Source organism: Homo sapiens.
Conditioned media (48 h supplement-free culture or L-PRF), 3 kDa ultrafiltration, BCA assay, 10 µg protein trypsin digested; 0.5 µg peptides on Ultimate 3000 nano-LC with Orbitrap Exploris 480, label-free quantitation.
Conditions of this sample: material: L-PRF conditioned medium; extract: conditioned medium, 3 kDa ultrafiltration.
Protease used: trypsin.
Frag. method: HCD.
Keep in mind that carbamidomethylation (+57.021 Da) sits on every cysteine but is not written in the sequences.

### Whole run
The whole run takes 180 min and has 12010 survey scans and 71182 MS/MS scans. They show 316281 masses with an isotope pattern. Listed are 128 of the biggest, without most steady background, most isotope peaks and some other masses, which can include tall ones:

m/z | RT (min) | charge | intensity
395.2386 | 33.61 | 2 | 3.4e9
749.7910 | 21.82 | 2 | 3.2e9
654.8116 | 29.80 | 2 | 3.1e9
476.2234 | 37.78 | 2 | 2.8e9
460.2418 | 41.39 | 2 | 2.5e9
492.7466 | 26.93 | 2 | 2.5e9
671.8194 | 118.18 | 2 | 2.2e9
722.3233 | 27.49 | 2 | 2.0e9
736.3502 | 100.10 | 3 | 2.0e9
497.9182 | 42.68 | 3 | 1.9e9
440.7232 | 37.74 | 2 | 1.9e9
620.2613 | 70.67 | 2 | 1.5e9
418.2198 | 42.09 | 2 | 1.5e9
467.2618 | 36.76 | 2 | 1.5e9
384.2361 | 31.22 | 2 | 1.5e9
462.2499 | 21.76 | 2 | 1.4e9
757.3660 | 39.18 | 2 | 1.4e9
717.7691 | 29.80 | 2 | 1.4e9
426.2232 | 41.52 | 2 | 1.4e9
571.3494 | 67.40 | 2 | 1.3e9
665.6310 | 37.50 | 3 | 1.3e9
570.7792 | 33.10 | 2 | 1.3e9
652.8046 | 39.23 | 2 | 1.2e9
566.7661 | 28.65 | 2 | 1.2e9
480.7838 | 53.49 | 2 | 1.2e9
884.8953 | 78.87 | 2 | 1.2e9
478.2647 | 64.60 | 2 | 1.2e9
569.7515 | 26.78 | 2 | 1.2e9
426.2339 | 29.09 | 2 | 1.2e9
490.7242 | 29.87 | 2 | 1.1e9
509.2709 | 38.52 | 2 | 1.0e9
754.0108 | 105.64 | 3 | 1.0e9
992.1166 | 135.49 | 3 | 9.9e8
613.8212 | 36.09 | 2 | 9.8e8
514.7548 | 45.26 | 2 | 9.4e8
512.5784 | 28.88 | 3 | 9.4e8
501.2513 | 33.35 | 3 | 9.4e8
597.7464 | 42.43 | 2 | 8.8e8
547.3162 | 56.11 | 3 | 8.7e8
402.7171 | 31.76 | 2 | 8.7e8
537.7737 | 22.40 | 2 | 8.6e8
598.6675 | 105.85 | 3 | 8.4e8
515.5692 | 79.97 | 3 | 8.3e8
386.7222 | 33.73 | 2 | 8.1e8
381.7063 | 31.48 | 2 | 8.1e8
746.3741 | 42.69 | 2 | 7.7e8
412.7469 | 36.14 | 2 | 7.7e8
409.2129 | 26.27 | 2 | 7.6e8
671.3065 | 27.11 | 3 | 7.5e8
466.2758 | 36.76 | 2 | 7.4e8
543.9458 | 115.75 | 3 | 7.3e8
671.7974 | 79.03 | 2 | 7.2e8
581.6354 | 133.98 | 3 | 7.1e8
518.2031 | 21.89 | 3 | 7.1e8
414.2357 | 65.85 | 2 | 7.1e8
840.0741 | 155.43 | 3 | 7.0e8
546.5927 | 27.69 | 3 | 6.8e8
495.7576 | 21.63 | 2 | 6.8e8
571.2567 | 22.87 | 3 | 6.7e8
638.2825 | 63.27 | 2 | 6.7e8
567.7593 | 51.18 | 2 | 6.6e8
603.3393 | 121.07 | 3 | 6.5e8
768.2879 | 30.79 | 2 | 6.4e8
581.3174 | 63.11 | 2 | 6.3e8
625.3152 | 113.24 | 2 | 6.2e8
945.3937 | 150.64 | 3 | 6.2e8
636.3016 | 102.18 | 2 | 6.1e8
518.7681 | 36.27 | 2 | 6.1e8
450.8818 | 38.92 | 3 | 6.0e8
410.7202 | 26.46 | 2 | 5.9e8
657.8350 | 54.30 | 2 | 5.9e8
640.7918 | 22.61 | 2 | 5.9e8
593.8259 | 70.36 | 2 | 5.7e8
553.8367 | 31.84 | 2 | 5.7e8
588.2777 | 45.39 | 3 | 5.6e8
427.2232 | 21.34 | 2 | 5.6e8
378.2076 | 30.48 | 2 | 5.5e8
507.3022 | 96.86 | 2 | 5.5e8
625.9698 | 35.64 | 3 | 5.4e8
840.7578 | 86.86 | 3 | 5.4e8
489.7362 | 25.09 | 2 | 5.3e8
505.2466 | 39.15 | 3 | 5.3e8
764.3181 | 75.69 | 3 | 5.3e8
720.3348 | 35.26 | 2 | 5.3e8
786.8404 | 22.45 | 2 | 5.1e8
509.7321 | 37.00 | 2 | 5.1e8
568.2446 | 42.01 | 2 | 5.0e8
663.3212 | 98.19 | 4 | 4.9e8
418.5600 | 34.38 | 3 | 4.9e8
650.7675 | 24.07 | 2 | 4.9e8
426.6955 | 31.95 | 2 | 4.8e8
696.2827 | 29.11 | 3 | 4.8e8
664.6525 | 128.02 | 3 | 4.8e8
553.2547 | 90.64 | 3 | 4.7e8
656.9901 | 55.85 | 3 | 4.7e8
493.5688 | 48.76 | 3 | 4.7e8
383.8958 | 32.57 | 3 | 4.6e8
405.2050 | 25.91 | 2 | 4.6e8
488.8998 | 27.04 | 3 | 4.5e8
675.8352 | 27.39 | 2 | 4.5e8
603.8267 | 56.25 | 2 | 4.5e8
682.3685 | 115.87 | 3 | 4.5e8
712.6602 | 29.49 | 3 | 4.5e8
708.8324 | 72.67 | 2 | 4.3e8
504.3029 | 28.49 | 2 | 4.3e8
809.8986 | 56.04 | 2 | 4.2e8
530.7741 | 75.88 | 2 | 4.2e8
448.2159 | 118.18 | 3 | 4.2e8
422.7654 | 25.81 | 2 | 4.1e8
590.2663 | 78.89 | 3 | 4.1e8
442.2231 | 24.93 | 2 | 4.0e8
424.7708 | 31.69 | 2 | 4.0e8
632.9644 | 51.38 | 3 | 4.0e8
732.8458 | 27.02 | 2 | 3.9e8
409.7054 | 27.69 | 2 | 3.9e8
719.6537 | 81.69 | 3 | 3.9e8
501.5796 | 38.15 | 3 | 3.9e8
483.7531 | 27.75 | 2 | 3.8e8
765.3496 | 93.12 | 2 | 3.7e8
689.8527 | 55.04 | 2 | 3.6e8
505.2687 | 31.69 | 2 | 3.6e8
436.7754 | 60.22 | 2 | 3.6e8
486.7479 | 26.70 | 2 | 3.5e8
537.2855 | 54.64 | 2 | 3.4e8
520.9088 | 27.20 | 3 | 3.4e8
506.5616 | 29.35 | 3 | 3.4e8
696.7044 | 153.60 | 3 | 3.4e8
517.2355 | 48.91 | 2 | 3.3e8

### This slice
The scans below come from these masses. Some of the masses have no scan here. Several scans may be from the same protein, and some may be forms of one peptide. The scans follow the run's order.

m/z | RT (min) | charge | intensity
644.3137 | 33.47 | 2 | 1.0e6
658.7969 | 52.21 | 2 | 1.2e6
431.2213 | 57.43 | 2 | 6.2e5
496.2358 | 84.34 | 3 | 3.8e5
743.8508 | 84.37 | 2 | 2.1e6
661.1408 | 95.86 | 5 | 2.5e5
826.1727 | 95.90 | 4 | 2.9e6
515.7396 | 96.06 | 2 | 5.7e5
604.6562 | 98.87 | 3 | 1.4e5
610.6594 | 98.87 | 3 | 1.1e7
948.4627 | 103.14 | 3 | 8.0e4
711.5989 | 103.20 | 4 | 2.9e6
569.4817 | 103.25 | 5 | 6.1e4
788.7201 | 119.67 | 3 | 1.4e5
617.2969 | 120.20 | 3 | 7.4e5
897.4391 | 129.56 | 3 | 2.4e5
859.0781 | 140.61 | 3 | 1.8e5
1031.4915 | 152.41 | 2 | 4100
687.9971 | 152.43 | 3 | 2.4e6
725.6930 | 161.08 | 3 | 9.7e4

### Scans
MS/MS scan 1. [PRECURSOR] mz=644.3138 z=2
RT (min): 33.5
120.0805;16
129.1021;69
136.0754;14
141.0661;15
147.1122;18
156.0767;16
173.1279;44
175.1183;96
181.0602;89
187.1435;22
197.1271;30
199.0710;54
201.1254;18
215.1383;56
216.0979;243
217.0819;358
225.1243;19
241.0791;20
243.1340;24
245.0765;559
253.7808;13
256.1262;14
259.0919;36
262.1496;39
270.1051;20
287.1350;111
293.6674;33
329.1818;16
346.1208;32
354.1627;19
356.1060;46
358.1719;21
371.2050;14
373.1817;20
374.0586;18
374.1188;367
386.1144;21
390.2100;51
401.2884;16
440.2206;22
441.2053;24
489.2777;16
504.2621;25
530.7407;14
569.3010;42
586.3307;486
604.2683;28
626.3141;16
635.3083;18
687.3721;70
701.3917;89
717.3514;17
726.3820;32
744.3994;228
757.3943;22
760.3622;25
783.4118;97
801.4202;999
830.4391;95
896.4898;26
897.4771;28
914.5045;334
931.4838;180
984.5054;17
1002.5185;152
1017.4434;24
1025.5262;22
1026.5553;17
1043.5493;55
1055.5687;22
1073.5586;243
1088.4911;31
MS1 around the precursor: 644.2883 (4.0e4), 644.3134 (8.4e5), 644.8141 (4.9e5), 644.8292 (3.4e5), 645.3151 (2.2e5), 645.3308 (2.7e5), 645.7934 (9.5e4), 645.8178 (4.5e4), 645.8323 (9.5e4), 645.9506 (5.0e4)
Proposed peptide: DEELGGTPVQSR (confident)
Assigned peaks:
175.1183	y1
197.1271	int PV
215.1383	int EL-CO
216.0979	int QS
217.0819	a2
225.1243	int EL-H2O
243.1340	int EL
245.0765	b2
259.0919	int EE
262.1496	y2
329.1818	int LGGT
346.1208	a3
356.1060	b3-H2O
373.1817	y3-NH3
374.1188	b3
390.2100	y3
489.2777	y4
569.3010	y5-NH3
586.3307	y5
635.3083	prec-H2O(2+)
687.3721	y6
726.3820	y7-H2O
744.3994	y7
783.4118	y8-H2O
801.4202	y8
896.4898	y9-H2O
897.4771	y9-NH3
914.5045	y9
1043.5493	y10

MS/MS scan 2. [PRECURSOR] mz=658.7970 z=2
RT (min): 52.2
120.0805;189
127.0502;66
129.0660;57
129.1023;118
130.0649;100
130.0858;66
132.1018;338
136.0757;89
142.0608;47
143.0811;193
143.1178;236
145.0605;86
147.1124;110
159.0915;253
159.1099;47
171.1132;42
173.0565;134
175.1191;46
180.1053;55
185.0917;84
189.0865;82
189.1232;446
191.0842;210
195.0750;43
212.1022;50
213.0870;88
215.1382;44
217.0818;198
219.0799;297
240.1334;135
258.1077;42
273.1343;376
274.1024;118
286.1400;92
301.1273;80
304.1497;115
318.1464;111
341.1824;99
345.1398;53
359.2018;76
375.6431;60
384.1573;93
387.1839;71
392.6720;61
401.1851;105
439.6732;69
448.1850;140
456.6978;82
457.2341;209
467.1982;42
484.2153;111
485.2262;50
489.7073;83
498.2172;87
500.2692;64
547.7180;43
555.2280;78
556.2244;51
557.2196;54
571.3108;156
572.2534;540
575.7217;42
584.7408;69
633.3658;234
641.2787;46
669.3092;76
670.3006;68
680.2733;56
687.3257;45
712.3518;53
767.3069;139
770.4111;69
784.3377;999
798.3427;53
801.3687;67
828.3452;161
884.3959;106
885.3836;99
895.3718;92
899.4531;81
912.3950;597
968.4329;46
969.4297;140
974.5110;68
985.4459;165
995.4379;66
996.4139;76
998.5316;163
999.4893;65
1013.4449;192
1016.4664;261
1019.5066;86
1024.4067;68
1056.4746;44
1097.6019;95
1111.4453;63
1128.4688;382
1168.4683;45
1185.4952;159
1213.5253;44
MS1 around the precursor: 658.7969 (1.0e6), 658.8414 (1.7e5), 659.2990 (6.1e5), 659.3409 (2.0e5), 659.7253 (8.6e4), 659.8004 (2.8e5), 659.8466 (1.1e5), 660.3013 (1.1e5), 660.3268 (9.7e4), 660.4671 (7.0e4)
Proposed peptide: NWRDPDQTDGL (confident)
Assigned peaks:
132.1018	y1
145.0605	int DG-CO
159.0915	imm W
171.1132	y2-H2O
173.0565	int DG
185.0917	int DP-CO
189.0865	int TD-CO
189.1232	y2
213.0870	int DP
217.0818	int TD
273.1343	a2
274.1024	int TDG
286.1400	y3-H2O
301.1273	b2
304.1497	y3
345.1398	int DQT
384.1573	b6-NH3(2+)
387.1839	y4-H2O
392.6720	b6(2+)
448.1850	b7-NH3(2+)
456.6978	b7(2+)
457.2341	b3
484.2153	int RDPD
498.2172	b8-H2O(2+)
555.2280	b4-NH3
556.2244	b9-NH3(2+)
557.2196	int PDQTD
572.2534	b4
584.7408	b10-NH3(2+)
669.3092	b5
767.3069	b6-NH3
784.3377	b6
884.3959	a7
895.3718	b7-NH3
912.3950	b7
985.4459	a8
995.4379	b8-H2O
996.4139	b8-NH3
1013.4449	b8
1016.4664	y9
1111.4453	b9-NH3
1128.4688	b9
1168.4683	b10-NH3
1185.4952	b10

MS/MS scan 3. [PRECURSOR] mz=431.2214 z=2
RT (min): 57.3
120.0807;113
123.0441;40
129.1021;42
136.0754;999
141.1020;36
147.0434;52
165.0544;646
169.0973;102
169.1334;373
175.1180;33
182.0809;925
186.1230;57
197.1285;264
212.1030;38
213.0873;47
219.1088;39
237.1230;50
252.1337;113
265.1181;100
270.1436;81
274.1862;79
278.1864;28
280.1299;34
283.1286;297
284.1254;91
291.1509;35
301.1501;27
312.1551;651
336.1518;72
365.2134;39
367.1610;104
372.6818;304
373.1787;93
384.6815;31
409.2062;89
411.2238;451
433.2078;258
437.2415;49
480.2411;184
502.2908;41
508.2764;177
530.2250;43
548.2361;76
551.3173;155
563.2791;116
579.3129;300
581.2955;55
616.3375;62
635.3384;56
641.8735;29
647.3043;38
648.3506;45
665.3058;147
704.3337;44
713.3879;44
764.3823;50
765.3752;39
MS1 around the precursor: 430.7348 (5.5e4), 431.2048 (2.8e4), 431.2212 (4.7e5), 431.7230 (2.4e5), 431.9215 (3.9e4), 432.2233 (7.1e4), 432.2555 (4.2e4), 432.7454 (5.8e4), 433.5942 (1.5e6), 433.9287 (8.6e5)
Proposed peptide: VPVDPATY (confident)
Assigned peaks:
136.0754	imm Y
141.1020	int PA-CO
169.0973	int PA
169.1334	a2
182.0809	y1
197.1285	b2
213.0873	int DP
252.1337	int PAT-H2O
265.1181	y2-H2O
270.1436	int PAT
278.1864	b3-H2O
283.1286	y2
284.1254	int DPA
312.1551	int PVD
336.1518	y3-H2O
409.2062	int PVDP
411.2238	b4
433.2078	y4-H2O
480.2411	int PVDPA
508.2764	b5
548.2361	y5-H2O
551.3173	a6
579.3129	b6
581.2955	int PVDPAT
647.3043	y6-H2O

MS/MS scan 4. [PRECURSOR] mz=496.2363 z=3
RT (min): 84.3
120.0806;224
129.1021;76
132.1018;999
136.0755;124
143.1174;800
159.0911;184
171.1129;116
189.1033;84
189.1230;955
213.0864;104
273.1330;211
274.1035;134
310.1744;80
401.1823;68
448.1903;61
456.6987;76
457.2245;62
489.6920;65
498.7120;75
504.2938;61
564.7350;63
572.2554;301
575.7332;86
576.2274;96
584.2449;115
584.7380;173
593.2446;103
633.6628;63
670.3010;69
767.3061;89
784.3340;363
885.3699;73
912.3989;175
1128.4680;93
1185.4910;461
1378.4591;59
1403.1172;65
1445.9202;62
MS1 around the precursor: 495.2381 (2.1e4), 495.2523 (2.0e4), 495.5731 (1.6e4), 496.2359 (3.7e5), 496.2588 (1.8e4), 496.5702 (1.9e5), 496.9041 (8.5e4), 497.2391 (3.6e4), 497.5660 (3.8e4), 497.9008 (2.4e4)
Compared with scan 2, the neutral mass is about 170.11 Da heavier. Recurring here: that scan's b4, b6, b7, b7(2+), b9, b10, y1 and y2.
Proposed peptide: NWRDPDQTDGLGL (confident)
Assigned peaks:
132.1018	y1
159.0911	imm W
171.1129	y2-H2O
189.1230	y2
213.0864	int DP
273.1330	a2
274.1035	int TDG
448.1903	b7-NH3(2+)
456.6987	b7(2+)
457.2245	b3
498.7120	b8-NH3(2+)
564.7350	b9(2+)
572.2554	b4
584.2449	b10-H2O(2+)
584.7380	b10-NH3(2+)
593.2446	b10(2+)
767.3061	b6-NH3
784.3340	b6
912.3989	b7
1128.4680	b9
1185.4910	b10

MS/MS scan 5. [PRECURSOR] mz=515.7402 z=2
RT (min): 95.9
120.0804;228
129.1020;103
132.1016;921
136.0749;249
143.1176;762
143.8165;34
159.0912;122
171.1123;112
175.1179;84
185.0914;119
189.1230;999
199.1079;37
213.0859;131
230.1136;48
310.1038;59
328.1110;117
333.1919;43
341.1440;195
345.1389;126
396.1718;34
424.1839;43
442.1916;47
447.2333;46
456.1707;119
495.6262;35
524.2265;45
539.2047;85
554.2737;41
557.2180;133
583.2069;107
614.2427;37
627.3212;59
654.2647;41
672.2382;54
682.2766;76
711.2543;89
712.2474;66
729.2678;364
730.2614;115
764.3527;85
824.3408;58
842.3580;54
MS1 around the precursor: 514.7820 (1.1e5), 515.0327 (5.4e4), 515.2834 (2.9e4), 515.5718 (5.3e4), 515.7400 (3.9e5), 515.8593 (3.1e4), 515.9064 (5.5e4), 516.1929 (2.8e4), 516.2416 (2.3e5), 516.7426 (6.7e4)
Compared with scan 4, this peptide measures about 456.22 Da lighter. Recurring here: scan 4's y1 and y2. Shifted by that mass: that scan's b6 to 328.1110 (b3 here), b7 to 456.1707 (b4 here), b9 to 672.2382 (b6 here), b10 to 729.2678 (b7 here).
Proposed peptide: DPDQTDGLGL (confident)
Assigned peaks:
132.1016	y1
171.1123	y2-H2O
185.0914	a2
189.1230	y2
213.0859	b2
230.1136	int QT
310.1038	b3-H2O
328.1110	b3
341.1440	int PDQ
345.1389	int DQT
442.1916	int PDQT
456.1707	b4
539.2047	b5-H2O
557.2180	b5
614.2427	int PDQTDG
672.2382	b6
711.2543	b7-H2O
712.2474	b7-NH3
729.2678	b7
824.3408	b8-H2O
842.3580	b8

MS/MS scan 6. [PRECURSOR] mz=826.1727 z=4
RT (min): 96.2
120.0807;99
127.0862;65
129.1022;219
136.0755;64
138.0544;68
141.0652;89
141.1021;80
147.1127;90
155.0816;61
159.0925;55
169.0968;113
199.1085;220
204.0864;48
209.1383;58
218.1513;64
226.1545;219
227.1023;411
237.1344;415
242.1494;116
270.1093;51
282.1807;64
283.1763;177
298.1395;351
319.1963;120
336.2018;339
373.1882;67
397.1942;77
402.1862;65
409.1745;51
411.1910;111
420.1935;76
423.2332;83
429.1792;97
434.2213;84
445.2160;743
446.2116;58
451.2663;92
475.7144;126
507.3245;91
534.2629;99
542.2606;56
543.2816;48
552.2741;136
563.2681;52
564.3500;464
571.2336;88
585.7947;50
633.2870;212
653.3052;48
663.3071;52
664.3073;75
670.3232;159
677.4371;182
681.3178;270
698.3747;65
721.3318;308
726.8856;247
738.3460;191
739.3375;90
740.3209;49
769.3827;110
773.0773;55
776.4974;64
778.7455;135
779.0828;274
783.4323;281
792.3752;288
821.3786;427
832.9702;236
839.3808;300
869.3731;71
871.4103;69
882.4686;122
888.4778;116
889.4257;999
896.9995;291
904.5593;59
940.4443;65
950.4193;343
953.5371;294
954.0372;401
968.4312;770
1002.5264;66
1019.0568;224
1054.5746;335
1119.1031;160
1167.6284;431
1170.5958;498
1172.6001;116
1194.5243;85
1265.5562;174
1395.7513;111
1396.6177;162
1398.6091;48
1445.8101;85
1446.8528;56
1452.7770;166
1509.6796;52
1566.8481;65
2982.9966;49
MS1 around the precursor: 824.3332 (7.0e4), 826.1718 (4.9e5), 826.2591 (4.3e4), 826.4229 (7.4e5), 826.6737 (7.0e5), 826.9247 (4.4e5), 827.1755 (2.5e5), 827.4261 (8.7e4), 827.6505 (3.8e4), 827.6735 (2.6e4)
Proposed peptide: VHVSEEGTEPEAMLQVLGPKPALPAGTEDTAK (confident)
Assigned peaks:
127.0862	int GP-CO
129.1022	y1-H2O
141.1021	int PA-CO
147.1127	y1
155.0816	int GP
169.0968	int PA
199.1085	int EP-CO
209.1383	a2
218.1513	y2
226.1545	int PK
227.1023	int EP
237.1344	b2
242.1494	int LQ
282.1807	int PAL
283.1763	int GPK
298.1395	int PEA
319.1963	y3
336.2018	b3
373.1882	int MLQ
411.1910	b8-H2O(2+)
420.1935	b8(2+)
423.2332	b4
429.1792	int PEAM
434.2213	y4
445.2160	y9(2+)
475.7144	b9-H2O(2+)
507.3245	int PKPAL
534.2629	b5-H2O
542.2606	int PEAML
552.2741	b5
563.2681	y5
571.2336	int PAGTED
585.7947	y12(2+)
633.2870	b12(2+)
663.3071	b6-H2O
664.3073	y6
670.3232	int PEAMLQ
681.3178	b6
698.3747	y14(2+)
721.3318	y7
726.8856	y15(2+)
738.3460	b7
778.7455	y23(3+)
779.0828	y23(3+) isotope
783.4323	y16(2+)
792.3752	y8
821.3786	b8-H2O
832.9702	y17(2+)
839.3808	b8
871.4103	y9-H2O
888.4778	y18-NH3(2+)
889.4257	y9
896.9995	y18(2+)
950.4193	b9-H2O
953.5371	y19(2+)
954.0372	y19(2+) isotope
968.4312	b9
1002.5264	y10
1019.0568	y20(2+)
1054.5746	y21(2+)
1119.1031	y22(2+)
1167.6284	y23(2+)
1170.5958	y12
1194.5243	b11
1265.5562	b12
1395.7513	y14
1396.6177	b13
1452.7770	y15
1509.6796	b14

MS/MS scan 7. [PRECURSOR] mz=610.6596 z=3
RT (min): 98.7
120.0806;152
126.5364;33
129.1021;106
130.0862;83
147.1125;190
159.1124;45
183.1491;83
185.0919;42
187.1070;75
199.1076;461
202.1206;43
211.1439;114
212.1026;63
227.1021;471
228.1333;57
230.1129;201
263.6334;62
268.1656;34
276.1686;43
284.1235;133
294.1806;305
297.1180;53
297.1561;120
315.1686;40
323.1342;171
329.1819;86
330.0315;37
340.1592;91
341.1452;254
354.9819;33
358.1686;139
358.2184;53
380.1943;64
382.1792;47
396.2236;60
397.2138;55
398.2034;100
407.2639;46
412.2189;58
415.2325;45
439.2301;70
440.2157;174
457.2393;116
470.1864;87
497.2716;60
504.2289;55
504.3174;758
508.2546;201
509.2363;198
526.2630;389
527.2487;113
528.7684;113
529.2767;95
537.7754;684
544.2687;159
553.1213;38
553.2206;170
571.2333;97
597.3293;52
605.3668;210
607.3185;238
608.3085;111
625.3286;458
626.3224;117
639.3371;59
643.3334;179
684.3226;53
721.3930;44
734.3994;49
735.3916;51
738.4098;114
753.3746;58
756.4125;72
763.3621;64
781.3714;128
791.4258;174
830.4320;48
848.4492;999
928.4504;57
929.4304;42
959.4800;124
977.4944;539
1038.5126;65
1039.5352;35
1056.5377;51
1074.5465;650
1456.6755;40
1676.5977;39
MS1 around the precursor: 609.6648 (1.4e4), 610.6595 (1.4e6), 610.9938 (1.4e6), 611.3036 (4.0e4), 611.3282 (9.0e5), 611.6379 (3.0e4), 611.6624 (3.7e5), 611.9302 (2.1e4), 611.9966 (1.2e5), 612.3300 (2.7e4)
Proposed peptide: QTQVSVLPEGGETPLFK (confident)
Assigned peaks:
120.0806	imm F
129.1021	y1-H2O
130.0862	y1-NH3
147.1125	y1
159.1124	int VS-CO
183.1491	int LP-CO
187.1070	int VS
199.1076	int TP
202.1206	a2
211.1439	int LP
212.1026	b2-H2O
227.1021	int PE
228.1333	int QV
230.1129	b2
276.1686	y2-H2O
284.1235	int PEG
294.1806	y2
329.1819	int TQV
340.1592	b3-H2O
341.1452	b3-NH3
358.1686	b3
396.2236	y7(2+)
407.2639	y3
439.2301	b4-H2O
440.2157	b4-NH3
457.2393	b4
470.1864	int PEGGE
504.3174	y4
526.2630	b5-H2O
527.2487	b5-NH3
528.7684	y10-H2O(2+)
537.7754	y10(2+)
544.2687	b5
571.2333	int PEGGET
605.3668	y5
625.3286	b6-H2O
626.3224	b6-NH3
643.3334	b6
734.3994	y6
738.4098	b7-H2O
756.4125	b7
791.4258	y7
830.4320	y8-H2O
848.4492	y8
959.4800	y9-H2O
977.4944	y9
1039.5352	b10
1056.5377	y10-H2O
1074.5465	y10

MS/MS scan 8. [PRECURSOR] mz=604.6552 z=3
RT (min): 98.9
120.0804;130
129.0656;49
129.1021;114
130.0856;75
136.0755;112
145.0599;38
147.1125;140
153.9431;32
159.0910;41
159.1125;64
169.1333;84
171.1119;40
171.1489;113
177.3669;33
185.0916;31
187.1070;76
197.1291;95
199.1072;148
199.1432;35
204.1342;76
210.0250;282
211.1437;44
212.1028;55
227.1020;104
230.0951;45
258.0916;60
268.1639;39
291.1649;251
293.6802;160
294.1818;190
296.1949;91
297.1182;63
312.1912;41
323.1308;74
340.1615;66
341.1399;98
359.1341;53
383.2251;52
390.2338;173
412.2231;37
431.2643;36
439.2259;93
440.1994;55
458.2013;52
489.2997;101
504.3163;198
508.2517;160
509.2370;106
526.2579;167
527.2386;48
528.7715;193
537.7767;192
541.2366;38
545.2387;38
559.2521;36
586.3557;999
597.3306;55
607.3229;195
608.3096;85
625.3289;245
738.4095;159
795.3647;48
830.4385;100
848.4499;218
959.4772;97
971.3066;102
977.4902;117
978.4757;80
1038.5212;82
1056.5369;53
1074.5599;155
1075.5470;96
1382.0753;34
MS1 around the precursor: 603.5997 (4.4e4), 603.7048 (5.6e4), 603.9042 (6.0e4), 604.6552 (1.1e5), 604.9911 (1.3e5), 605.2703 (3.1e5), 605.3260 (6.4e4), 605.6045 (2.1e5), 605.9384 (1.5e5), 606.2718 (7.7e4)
Relative to scan 7, this peptide measures about 18.01 Da lighter. Shared peaks include that scan's y1, y2, y4, y8, y9 and y10(2+). Shifted by that mass: that scan's b2 to 212.1028, b3 to 340.1615, b4 to 439.2259, b5 to 526.2579, b6 to 625.3289.
Proposed peptide: QT[Dehydrated]QVSVLPEGGETPLFK (tentative); QTQVS[Dehydrated]VLPEGGETPLFK (doubtful)
Localization is not certain.
Assigned peaks under the best match:
120.0804	imm F
129.1021	y1-H2O
130.0856	y1-NH3
147.1125	y1
159.1125	int VS-CO
171.1119	int TP-CO
187.1070	int VS
199.1072	int TP
204.1342	y3(2+)
211.1437	int LP
212.1028	b2
227.1020	int PE
294.1818	y2
312.1912	int TPL
323.1308	b3-NH3
340.1615	b3
390.2338	y3-NH3
439.2259	b4
504.3163	y4
508.2517	b5-H2O
509.2370	b5-NH3
526.2579	b5
528.7715	y10-H2O(2+)
537.7767	y10(2+)
597.3306	a6
607.3229	b6-H2O
608.3096	b6-NH3
625.3289	b6
738.4095	b7
830.4385	y8-H2O
848.4499	y8
959.4772	y9-H2O
977.4902	y9
1056.5369	y10-H2O

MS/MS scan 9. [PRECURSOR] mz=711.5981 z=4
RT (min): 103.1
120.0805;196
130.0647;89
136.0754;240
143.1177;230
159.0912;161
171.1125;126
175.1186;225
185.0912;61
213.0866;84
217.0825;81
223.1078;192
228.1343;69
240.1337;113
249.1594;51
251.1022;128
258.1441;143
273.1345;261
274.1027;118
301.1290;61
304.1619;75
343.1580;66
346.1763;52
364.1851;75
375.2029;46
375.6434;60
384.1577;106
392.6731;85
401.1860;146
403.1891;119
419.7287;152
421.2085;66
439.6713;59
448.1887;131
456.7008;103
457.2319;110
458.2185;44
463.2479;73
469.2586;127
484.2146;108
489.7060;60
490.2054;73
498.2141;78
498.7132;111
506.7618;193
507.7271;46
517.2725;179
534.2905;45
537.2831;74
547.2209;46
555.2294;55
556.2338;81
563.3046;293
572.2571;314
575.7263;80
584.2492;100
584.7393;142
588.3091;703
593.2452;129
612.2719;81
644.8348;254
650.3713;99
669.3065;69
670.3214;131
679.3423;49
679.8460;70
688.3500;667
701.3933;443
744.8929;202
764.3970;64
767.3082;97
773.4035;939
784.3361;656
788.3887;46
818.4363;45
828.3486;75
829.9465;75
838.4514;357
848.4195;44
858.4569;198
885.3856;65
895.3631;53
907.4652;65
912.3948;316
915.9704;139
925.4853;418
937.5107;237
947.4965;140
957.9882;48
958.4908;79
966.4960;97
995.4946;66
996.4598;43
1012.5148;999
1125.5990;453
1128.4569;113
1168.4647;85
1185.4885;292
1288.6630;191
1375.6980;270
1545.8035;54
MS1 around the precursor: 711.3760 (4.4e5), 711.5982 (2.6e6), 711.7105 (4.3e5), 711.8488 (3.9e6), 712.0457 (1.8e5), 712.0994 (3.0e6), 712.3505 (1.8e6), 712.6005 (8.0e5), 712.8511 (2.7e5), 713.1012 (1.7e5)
Compared with scan 4, this peptide measures about 1356.68 Da heavier. The peaks in common include scan 4's b3, b4, b6, b7, b7(2+), b10 and b10(2+). Shifted by that mass: scan 4's y2 to 1545.8035 (y14 here).
Proposed peptide: NWRDPDQTDGLGLSYLSSHIANVER (confident)
Assigned peaks:
136.0754	imm Y
143.1177	int GL-CO
159.0912	imm W
171.1125	int GL
175.1186	y1
185.0912	int DP-CO
213.0866	int DP
217.0825	int TD
223.1078	int SY-CO
228.1343	int GLG
240.1337	int GLS-H2O
251.1022	int SY
258.1441	int GLS
273.1345	a2
274.1027	int TDG
301.1290	b2
304.1619	y2
343.1580	int NVE
346.1763	int LSY-H2O
364.1851	int LSY
384.1577	b6-NH3(2+)
392.6731	b6(2+)
419.7287	y7(2+)
421.2085	int GLSY
448.1887	b7-NH3(2+)
456.7008	b7(2+)
457.2319	b3
463.2479	y8(2+)
484.2146	int RDPD
498.2141	b8-H2O(2+)
498.7132	b8-NH3(2+)
506.7618	y9(2+)
517.2725	y4
555.2294	b4-NH3
563.3046	y10(2+)
572.2571	b4
584.2492	b10-H2O(2+)
584.7393	b10-NH3(2+)
588.3091	y5
593.2452	b10(2+)
644.8348	y11(2+)
669.3065	b5
679.3423	y12-H2O(2+)
679.8460	y12-H2O(2+) isotope
688.3500	y12(2+)
701.3933	y6
744.8929	y13(2+)
764.3970	y14-H2O(2+)
767.3082	b6-NH3
773.4035	y14(2+)
784.3361	b6
829.9465	y15(2+)
838.4514	y7
848.4195	y23(3+)
858.4569	y16(2+)
895.3631	b7-NH3
907.4652	y8-H2O
912.3948	b7
915.9704	y17(2+)
925.4853	y8
957.9882	y18-NH3(2+)
958.4908	y18-NH3(2+) isotope
966.4960	y18(2+)
995.4946	y9-NH3
1012.5148	y9
1125.5990	y10
1168.4647	b10-NH3
1185.4885	b10
1288.6630	y11
1375.6980	y12
1545.8035	y14

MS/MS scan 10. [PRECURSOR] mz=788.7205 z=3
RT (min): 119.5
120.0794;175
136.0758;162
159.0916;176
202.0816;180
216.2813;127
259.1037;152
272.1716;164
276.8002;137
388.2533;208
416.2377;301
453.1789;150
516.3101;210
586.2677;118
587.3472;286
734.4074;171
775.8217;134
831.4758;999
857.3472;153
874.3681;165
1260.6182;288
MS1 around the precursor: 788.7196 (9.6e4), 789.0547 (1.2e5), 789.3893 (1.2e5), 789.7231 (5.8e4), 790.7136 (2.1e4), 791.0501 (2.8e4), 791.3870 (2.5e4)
Proposed peptide: SNGAGTMSVSLVADENPFAQGALK (fairly confident)
Assigned peaks:
120.0794	imm F
202.0816	b2
259.1037	b3
388.2533	y4
416.2377	y8(2+)
516.3101	y5
587.3472	y6
734.4074	y7
831.4758	y8
874.3681	b10-H2O
1260.6182	y12

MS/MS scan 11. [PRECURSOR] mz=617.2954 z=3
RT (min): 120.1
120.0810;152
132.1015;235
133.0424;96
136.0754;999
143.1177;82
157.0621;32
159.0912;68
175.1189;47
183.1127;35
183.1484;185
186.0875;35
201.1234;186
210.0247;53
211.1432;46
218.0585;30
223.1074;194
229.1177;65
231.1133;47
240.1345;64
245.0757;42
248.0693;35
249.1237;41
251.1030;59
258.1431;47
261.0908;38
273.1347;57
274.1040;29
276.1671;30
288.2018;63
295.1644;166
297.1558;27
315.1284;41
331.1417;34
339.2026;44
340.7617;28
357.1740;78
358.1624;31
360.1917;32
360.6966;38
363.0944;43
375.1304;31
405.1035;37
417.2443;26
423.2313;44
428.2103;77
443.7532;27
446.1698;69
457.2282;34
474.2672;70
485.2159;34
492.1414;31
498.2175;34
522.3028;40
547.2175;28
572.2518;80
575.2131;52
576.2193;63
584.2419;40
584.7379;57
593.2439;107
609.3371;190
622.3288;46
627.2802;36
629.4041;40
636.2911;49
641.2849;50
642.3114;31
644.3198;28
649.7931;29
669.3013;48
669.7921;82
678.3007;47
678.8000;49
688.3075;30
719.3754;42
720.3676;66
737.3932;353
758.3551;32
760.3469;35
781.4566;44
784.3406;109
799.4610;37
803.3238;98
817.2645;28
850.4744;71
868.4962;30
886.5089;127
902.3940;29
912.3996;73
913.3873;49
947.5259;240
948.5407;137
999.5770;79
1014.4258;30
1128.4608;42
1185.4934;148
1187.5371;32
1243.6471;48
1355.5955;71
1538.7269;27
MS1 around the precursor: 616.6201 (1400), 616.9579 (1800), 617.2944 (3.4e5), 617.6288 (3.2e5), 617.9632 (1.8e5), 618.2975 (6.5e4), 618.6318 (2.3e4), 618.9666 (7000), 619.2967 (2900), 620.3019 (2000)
Relative to scan 4, this peptide measures about 363.18 Da heavier. Recurring here: scan 4's b3, b4, b6, b7, b9, b10, b10(2+) and y1.
Proposed peptide: NWRDPDQTDGLGLSYL (confident)
Assigned peaks:
132.1015	y1
136.0754	imm Y
159.0912	imm W
229.1177	b3(2+)
240.1345	int GLS-H2O
258.1431	int GLS
273.1347	a2
274.1040	int TDG
295.1644	y2
457.2282	b3
498.2175	b8-H2O(2+)
572.2518	b4
584.2419	b10-H2O(2+)
584.7379	b10-NH3(2+)
593.2439	b10(2+)
641.2849	b11-NH3(2+)
649.7931	b11(2+)
669.3013	b5
669.7921	b12-NH3(2+)
678.3007	b12(2+)
678.8000	b12(2+) isotope
784.3406	b6
912.3996	b7
1128.4608	b9
1185.4934	b10
1355.5955	b12

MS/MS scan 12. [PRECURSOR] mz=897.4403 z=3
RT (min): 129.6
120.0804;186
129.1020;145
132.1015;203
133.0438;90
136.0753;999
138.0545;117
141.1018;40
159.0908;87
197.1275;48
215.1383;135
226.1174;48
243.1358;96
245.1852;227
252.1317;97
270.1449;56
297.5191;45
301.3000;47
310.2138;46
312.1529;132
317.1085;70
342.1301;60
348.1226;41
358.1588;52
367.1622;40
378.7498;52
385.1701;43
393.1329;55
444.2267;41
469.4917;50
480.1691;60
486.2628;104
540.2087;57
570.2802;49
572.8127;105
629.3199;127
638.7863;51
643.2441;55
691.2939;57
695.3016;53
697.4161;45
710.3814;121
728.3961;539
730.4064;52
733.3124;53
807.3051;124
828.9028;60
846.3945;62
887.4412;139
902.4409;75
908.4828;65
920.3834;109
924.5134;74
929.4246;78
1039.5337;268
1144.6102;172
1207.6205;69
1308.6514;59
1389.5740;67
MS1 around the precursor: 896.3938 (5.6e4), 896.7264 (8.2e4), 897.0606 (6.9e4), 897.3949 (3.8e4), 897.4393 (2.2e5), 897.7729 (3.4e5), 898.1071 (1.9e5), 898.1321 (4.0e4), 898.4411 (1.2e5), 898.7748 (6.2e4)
Proposed peptide: IEGSNKVPVDPATYGQFYGGDSYII (fairly confident)
Assigned peaks:
120.0804	imm F
132.1015	y1
136.0753	imm Y
197.1275	int VP
215.1383	a2
243.1358	b2
245.1852	y2
252.1317	int PAT-H2O
270.1449	int PAT
312.1529	int PVD
317.1085	int GGDS
385.1701	int DPAT
629.3199	b6
710.3814	b7-H2O
728.3961	b7
828.9028	b16(2+)
902.4409	b17(2+)
924.5134	b9
1039.5337	b10
1207.6205	b12
1308.6514	b13

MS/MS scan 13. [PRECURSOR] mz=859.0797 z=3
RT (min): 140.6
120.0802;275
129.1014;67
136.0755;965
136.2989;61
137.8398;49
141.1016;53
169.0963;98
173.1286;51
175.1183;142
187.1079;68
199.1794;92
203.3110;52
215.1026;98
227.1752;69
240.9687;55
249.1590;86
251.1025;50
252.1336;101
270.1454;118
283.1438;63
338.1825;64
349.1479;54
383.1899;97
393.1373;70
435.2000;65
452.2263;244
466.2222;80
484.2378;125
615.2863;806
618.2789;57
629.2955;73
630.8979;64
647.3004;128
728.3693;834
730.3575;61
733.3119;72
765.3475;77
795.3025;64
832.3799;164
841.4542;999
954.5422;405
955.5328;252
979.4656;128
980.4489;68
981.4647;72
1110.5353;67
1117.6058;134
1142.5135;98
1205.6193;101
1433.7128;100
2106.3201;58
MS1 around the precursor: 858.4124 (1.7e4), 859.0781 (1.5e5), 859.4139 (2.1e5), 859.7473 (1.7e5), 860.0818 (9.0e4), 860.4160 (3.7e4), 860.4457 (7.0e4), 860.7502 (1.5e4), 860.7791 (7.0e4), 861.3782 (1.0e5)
Proposed peptide: VDPATYGQFYGGDSYIILYNYR (confident)
Assigned peaks:
120.0802	imm F
136.0755	imm Y
141.1016	int PA-CO
169.0963	int PA
175.1183	y1
187.1079	a2
199.1794	int II-CO
215.1026	b2
227.1752	int II
251.1025	int SY
252.1336	int PAT-H2O
270.1454	int PAT
338.1825	y2
349.1479	int YGQ
383.1899	b4
393.1373	int YGGD
435.2000	y3-NH3
452.2263	y3
466.2222	b5-H2O
484.2378	b5
615.2863	y4
629.2955	b6-H2O
647.3004	b6
728.3693	y5
832.3799	b8
841.4542	y6
954.5422	y7
979.4656	b9
1117.6058	y8
1142.5135	b10
1433.7128	y12

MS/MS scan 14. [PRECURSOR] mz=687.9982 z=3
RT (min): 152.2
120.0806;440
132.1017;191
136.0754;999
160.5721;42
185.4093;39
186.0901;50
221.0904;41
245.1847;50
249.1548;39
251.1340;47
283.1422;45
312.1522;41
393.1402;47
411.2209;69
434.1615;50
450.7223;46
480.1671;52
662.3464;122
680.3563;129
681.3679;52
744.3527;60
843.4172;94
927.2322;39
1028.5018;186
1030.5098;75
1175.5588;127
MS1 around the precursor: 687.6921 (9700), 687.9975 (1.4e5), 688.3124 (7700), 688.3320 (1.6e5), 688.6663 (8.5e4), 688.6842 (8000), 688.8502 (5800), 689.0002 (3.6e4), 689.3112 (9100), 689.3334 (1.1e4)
Proposed peptide: VPVDPATYGQFYGGDSYII (fairly confident)
Assigned peaks:
120.0806	imm F
132.1017	y1
136.0754	imm Y
221.0904	int YG
245.1847	y2
312.1522	int PVD
393.1402	int YGGD
411.2209	b4
662.3464	b7-H2O
680.3563	b7
843.4172	b8
1028.5018	b10
1175.5588	b11

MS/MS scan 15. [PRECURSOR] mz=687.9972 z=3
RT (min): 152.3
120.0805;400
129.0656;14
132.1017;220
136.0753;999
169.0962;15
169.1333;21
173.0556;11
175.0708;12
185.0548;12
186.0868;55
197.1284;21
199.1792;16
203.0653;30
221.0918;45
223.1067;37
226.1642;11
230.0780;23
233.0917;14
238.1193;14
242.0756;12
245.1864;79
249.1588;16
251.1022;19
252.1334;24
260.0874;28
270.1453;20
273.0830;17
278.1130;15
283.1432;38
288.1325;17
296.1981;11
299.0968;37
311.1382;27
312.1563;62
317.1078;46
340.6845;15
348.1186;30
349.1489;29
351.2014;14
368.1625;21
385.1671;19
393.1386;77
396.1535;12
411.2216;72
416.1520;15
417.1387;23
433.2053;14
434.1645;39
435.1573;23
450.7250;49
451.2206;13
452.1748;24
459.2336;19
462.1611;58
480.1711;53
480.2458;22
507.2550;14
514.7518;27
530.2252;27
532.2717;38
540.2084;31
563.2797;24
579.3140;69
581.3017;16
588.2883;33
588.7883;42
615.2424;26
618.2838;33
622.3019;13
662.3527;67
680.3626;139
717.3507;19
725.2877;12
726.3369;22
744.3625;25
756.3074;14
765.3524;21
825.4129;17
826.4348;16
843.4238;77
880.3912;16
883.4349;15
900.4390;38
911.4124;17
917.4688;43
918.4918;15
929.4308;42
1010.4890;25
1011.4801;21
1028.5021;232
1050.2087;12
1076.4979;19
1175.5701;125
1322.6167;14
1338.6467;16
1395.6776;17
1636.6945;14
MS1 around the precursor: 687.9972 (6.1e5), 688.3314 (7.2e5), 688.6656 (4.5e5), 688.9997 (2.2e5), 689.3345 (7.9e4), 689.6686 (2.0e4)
Same precursor as scan 14 and at about the same time. The peaks in common include that scan's b4, b7, b8, b10, b11, y1 and y2.
Proposed peptide: VPVDPATYGQFYGGDSYII (confident)
Assigned peaks:
120.0805	imm F
132.1017	y1
136.0753	imm Y
169.0962	int PA
169.1333	a2
173.0556	int GD
175.0708	int DS-CO
185.0548	int DS-H2O
186.0868	int GQ
197.1284	b2
203.0653	int DS
221.0918	int YG
223.1067	int SY-CO
230.0780	int GGD
233.0917	int SY-H2O
242.0756	int GDS-H2O
245.1864	y2
251.1022	int SY
252.1334	int PAT-H2O
260.0874	int GDS
270.1453	int PAT
278.1130	int YGG
283.1432	int FY-CO
296.1981	b3
311.1382	int FY
312.1563	int PVD
317.1078	int GGDS
349.1489	int YGQ
368.1625	int FYG
393.1386	int YGGD
411.2216	b4
433.2053	int PATY
480.2458	int PVDPA
579.3140	b6
618.2838	int PATYGQ
662.3527	b7-H2O
680.3626	b7
825.4129	b8-H2O
843.4238	b8
900.4390	b9
1010.4890	b10-H2O
1011.4801	b10-NH3
1028.5021	b10
1175.5701	b11
1338.6467	b12
1395.6776	b13

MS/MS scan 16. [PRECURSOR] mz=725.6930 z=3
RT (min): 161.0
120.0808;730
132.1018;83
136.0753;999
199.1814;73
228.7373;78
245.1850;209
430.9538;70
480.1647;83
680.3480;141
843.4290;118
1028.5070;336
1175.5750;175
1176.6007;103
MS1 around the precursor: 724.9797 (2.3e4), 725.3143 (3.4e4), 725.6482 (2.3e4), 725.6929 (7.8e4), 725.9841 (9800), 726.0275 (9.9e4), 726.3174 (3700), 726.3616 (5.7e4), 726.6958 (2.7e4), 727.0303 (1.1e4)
Against scan 14, the neutral mass is about 113.08 Da heavier. Recurring here: scan 14's b7, b8, b10, b11, y1 and y2.
Proposed peptide: VPVDPATYGQFYGGDSYIIL (fairly confident)
Assigned peaks:
120.0808	imm F
132.1018	y1
136.0753	imm Y
245.1850	y2
680.3480	b7
843.4290	b8
1028.5070	b10
1175.5750	b11

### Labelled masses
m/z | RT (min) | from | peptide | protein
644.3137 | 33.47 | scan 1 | DEELGGTPVQSR | GSN
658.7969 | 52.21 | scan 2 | NWRDPDQTDGL | GSN
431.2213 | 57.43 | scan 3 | VPVDPATY | GSN
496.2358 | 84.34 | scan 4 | NWRDPDQTDGLGL | GSN
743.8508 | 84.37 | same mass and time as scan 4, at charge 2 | NWRDPDQTDGLGL | GSN
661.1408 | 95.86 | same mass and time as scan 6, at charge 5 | VHVSEEGTEPEAMLQVLGPKPALPAGTEDTAK | GSN
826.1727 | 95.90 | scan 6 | VHVSEEGTEPEAMLQVLGPKPALPAGTEDTAK | GSN
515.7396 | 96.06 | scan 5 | DPDQTDGLGL | GSN
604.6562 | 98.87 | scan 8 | QT[Dehydrated]QVSVLPEGGETPLFK (site uncertain) | GSN
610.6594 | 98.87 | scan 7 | QTQVSVLPEGGETPLFK | GSN
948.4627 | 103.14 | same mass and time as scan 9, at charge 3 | NWRDPDQTDGLGLSYLSSHIANVER | GSN
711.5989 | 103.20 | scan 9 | NWRDPDQTDGLGLSYLSSHIANVER | GSN
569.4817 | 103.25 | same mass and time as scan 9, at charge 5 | NWRDPDQTDGLGLSYLSSHIANVER | GSN
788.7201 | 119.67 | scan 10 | SNGAGTMSVSLVADENPFAQGALK | GSN
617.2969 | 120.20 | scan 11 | NWRDPDQTDGLGLSYL | GSN
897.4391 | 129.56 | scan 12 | IEGSNKVPVDPATYGQFYGGDSYII | GSN
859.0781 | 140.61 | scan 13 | VDPATYGQFYGGDSYIILYNYR | GSN
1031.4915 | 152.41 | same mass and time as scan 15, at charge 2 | VPVDPATYGQFYGGDSYII | GSN
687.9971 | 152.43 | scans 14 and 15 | VPVDPATYGQFYGGDSYII | GSN
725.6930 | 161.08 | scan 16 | VPVDPATYGQFYGGDSYIIL | GSN

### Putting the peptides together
- Scans 1, 2, 3, 4, 5, 6, 7, 8, 9, 10, 11, 12, 13, 14, 15 and 16: 14 peptides of Gelsolin (GSN, P06396). These scans cover residues 258-289, 304-327, 374-390, 395-419, 452-481 and 514-525 of its 782 residues.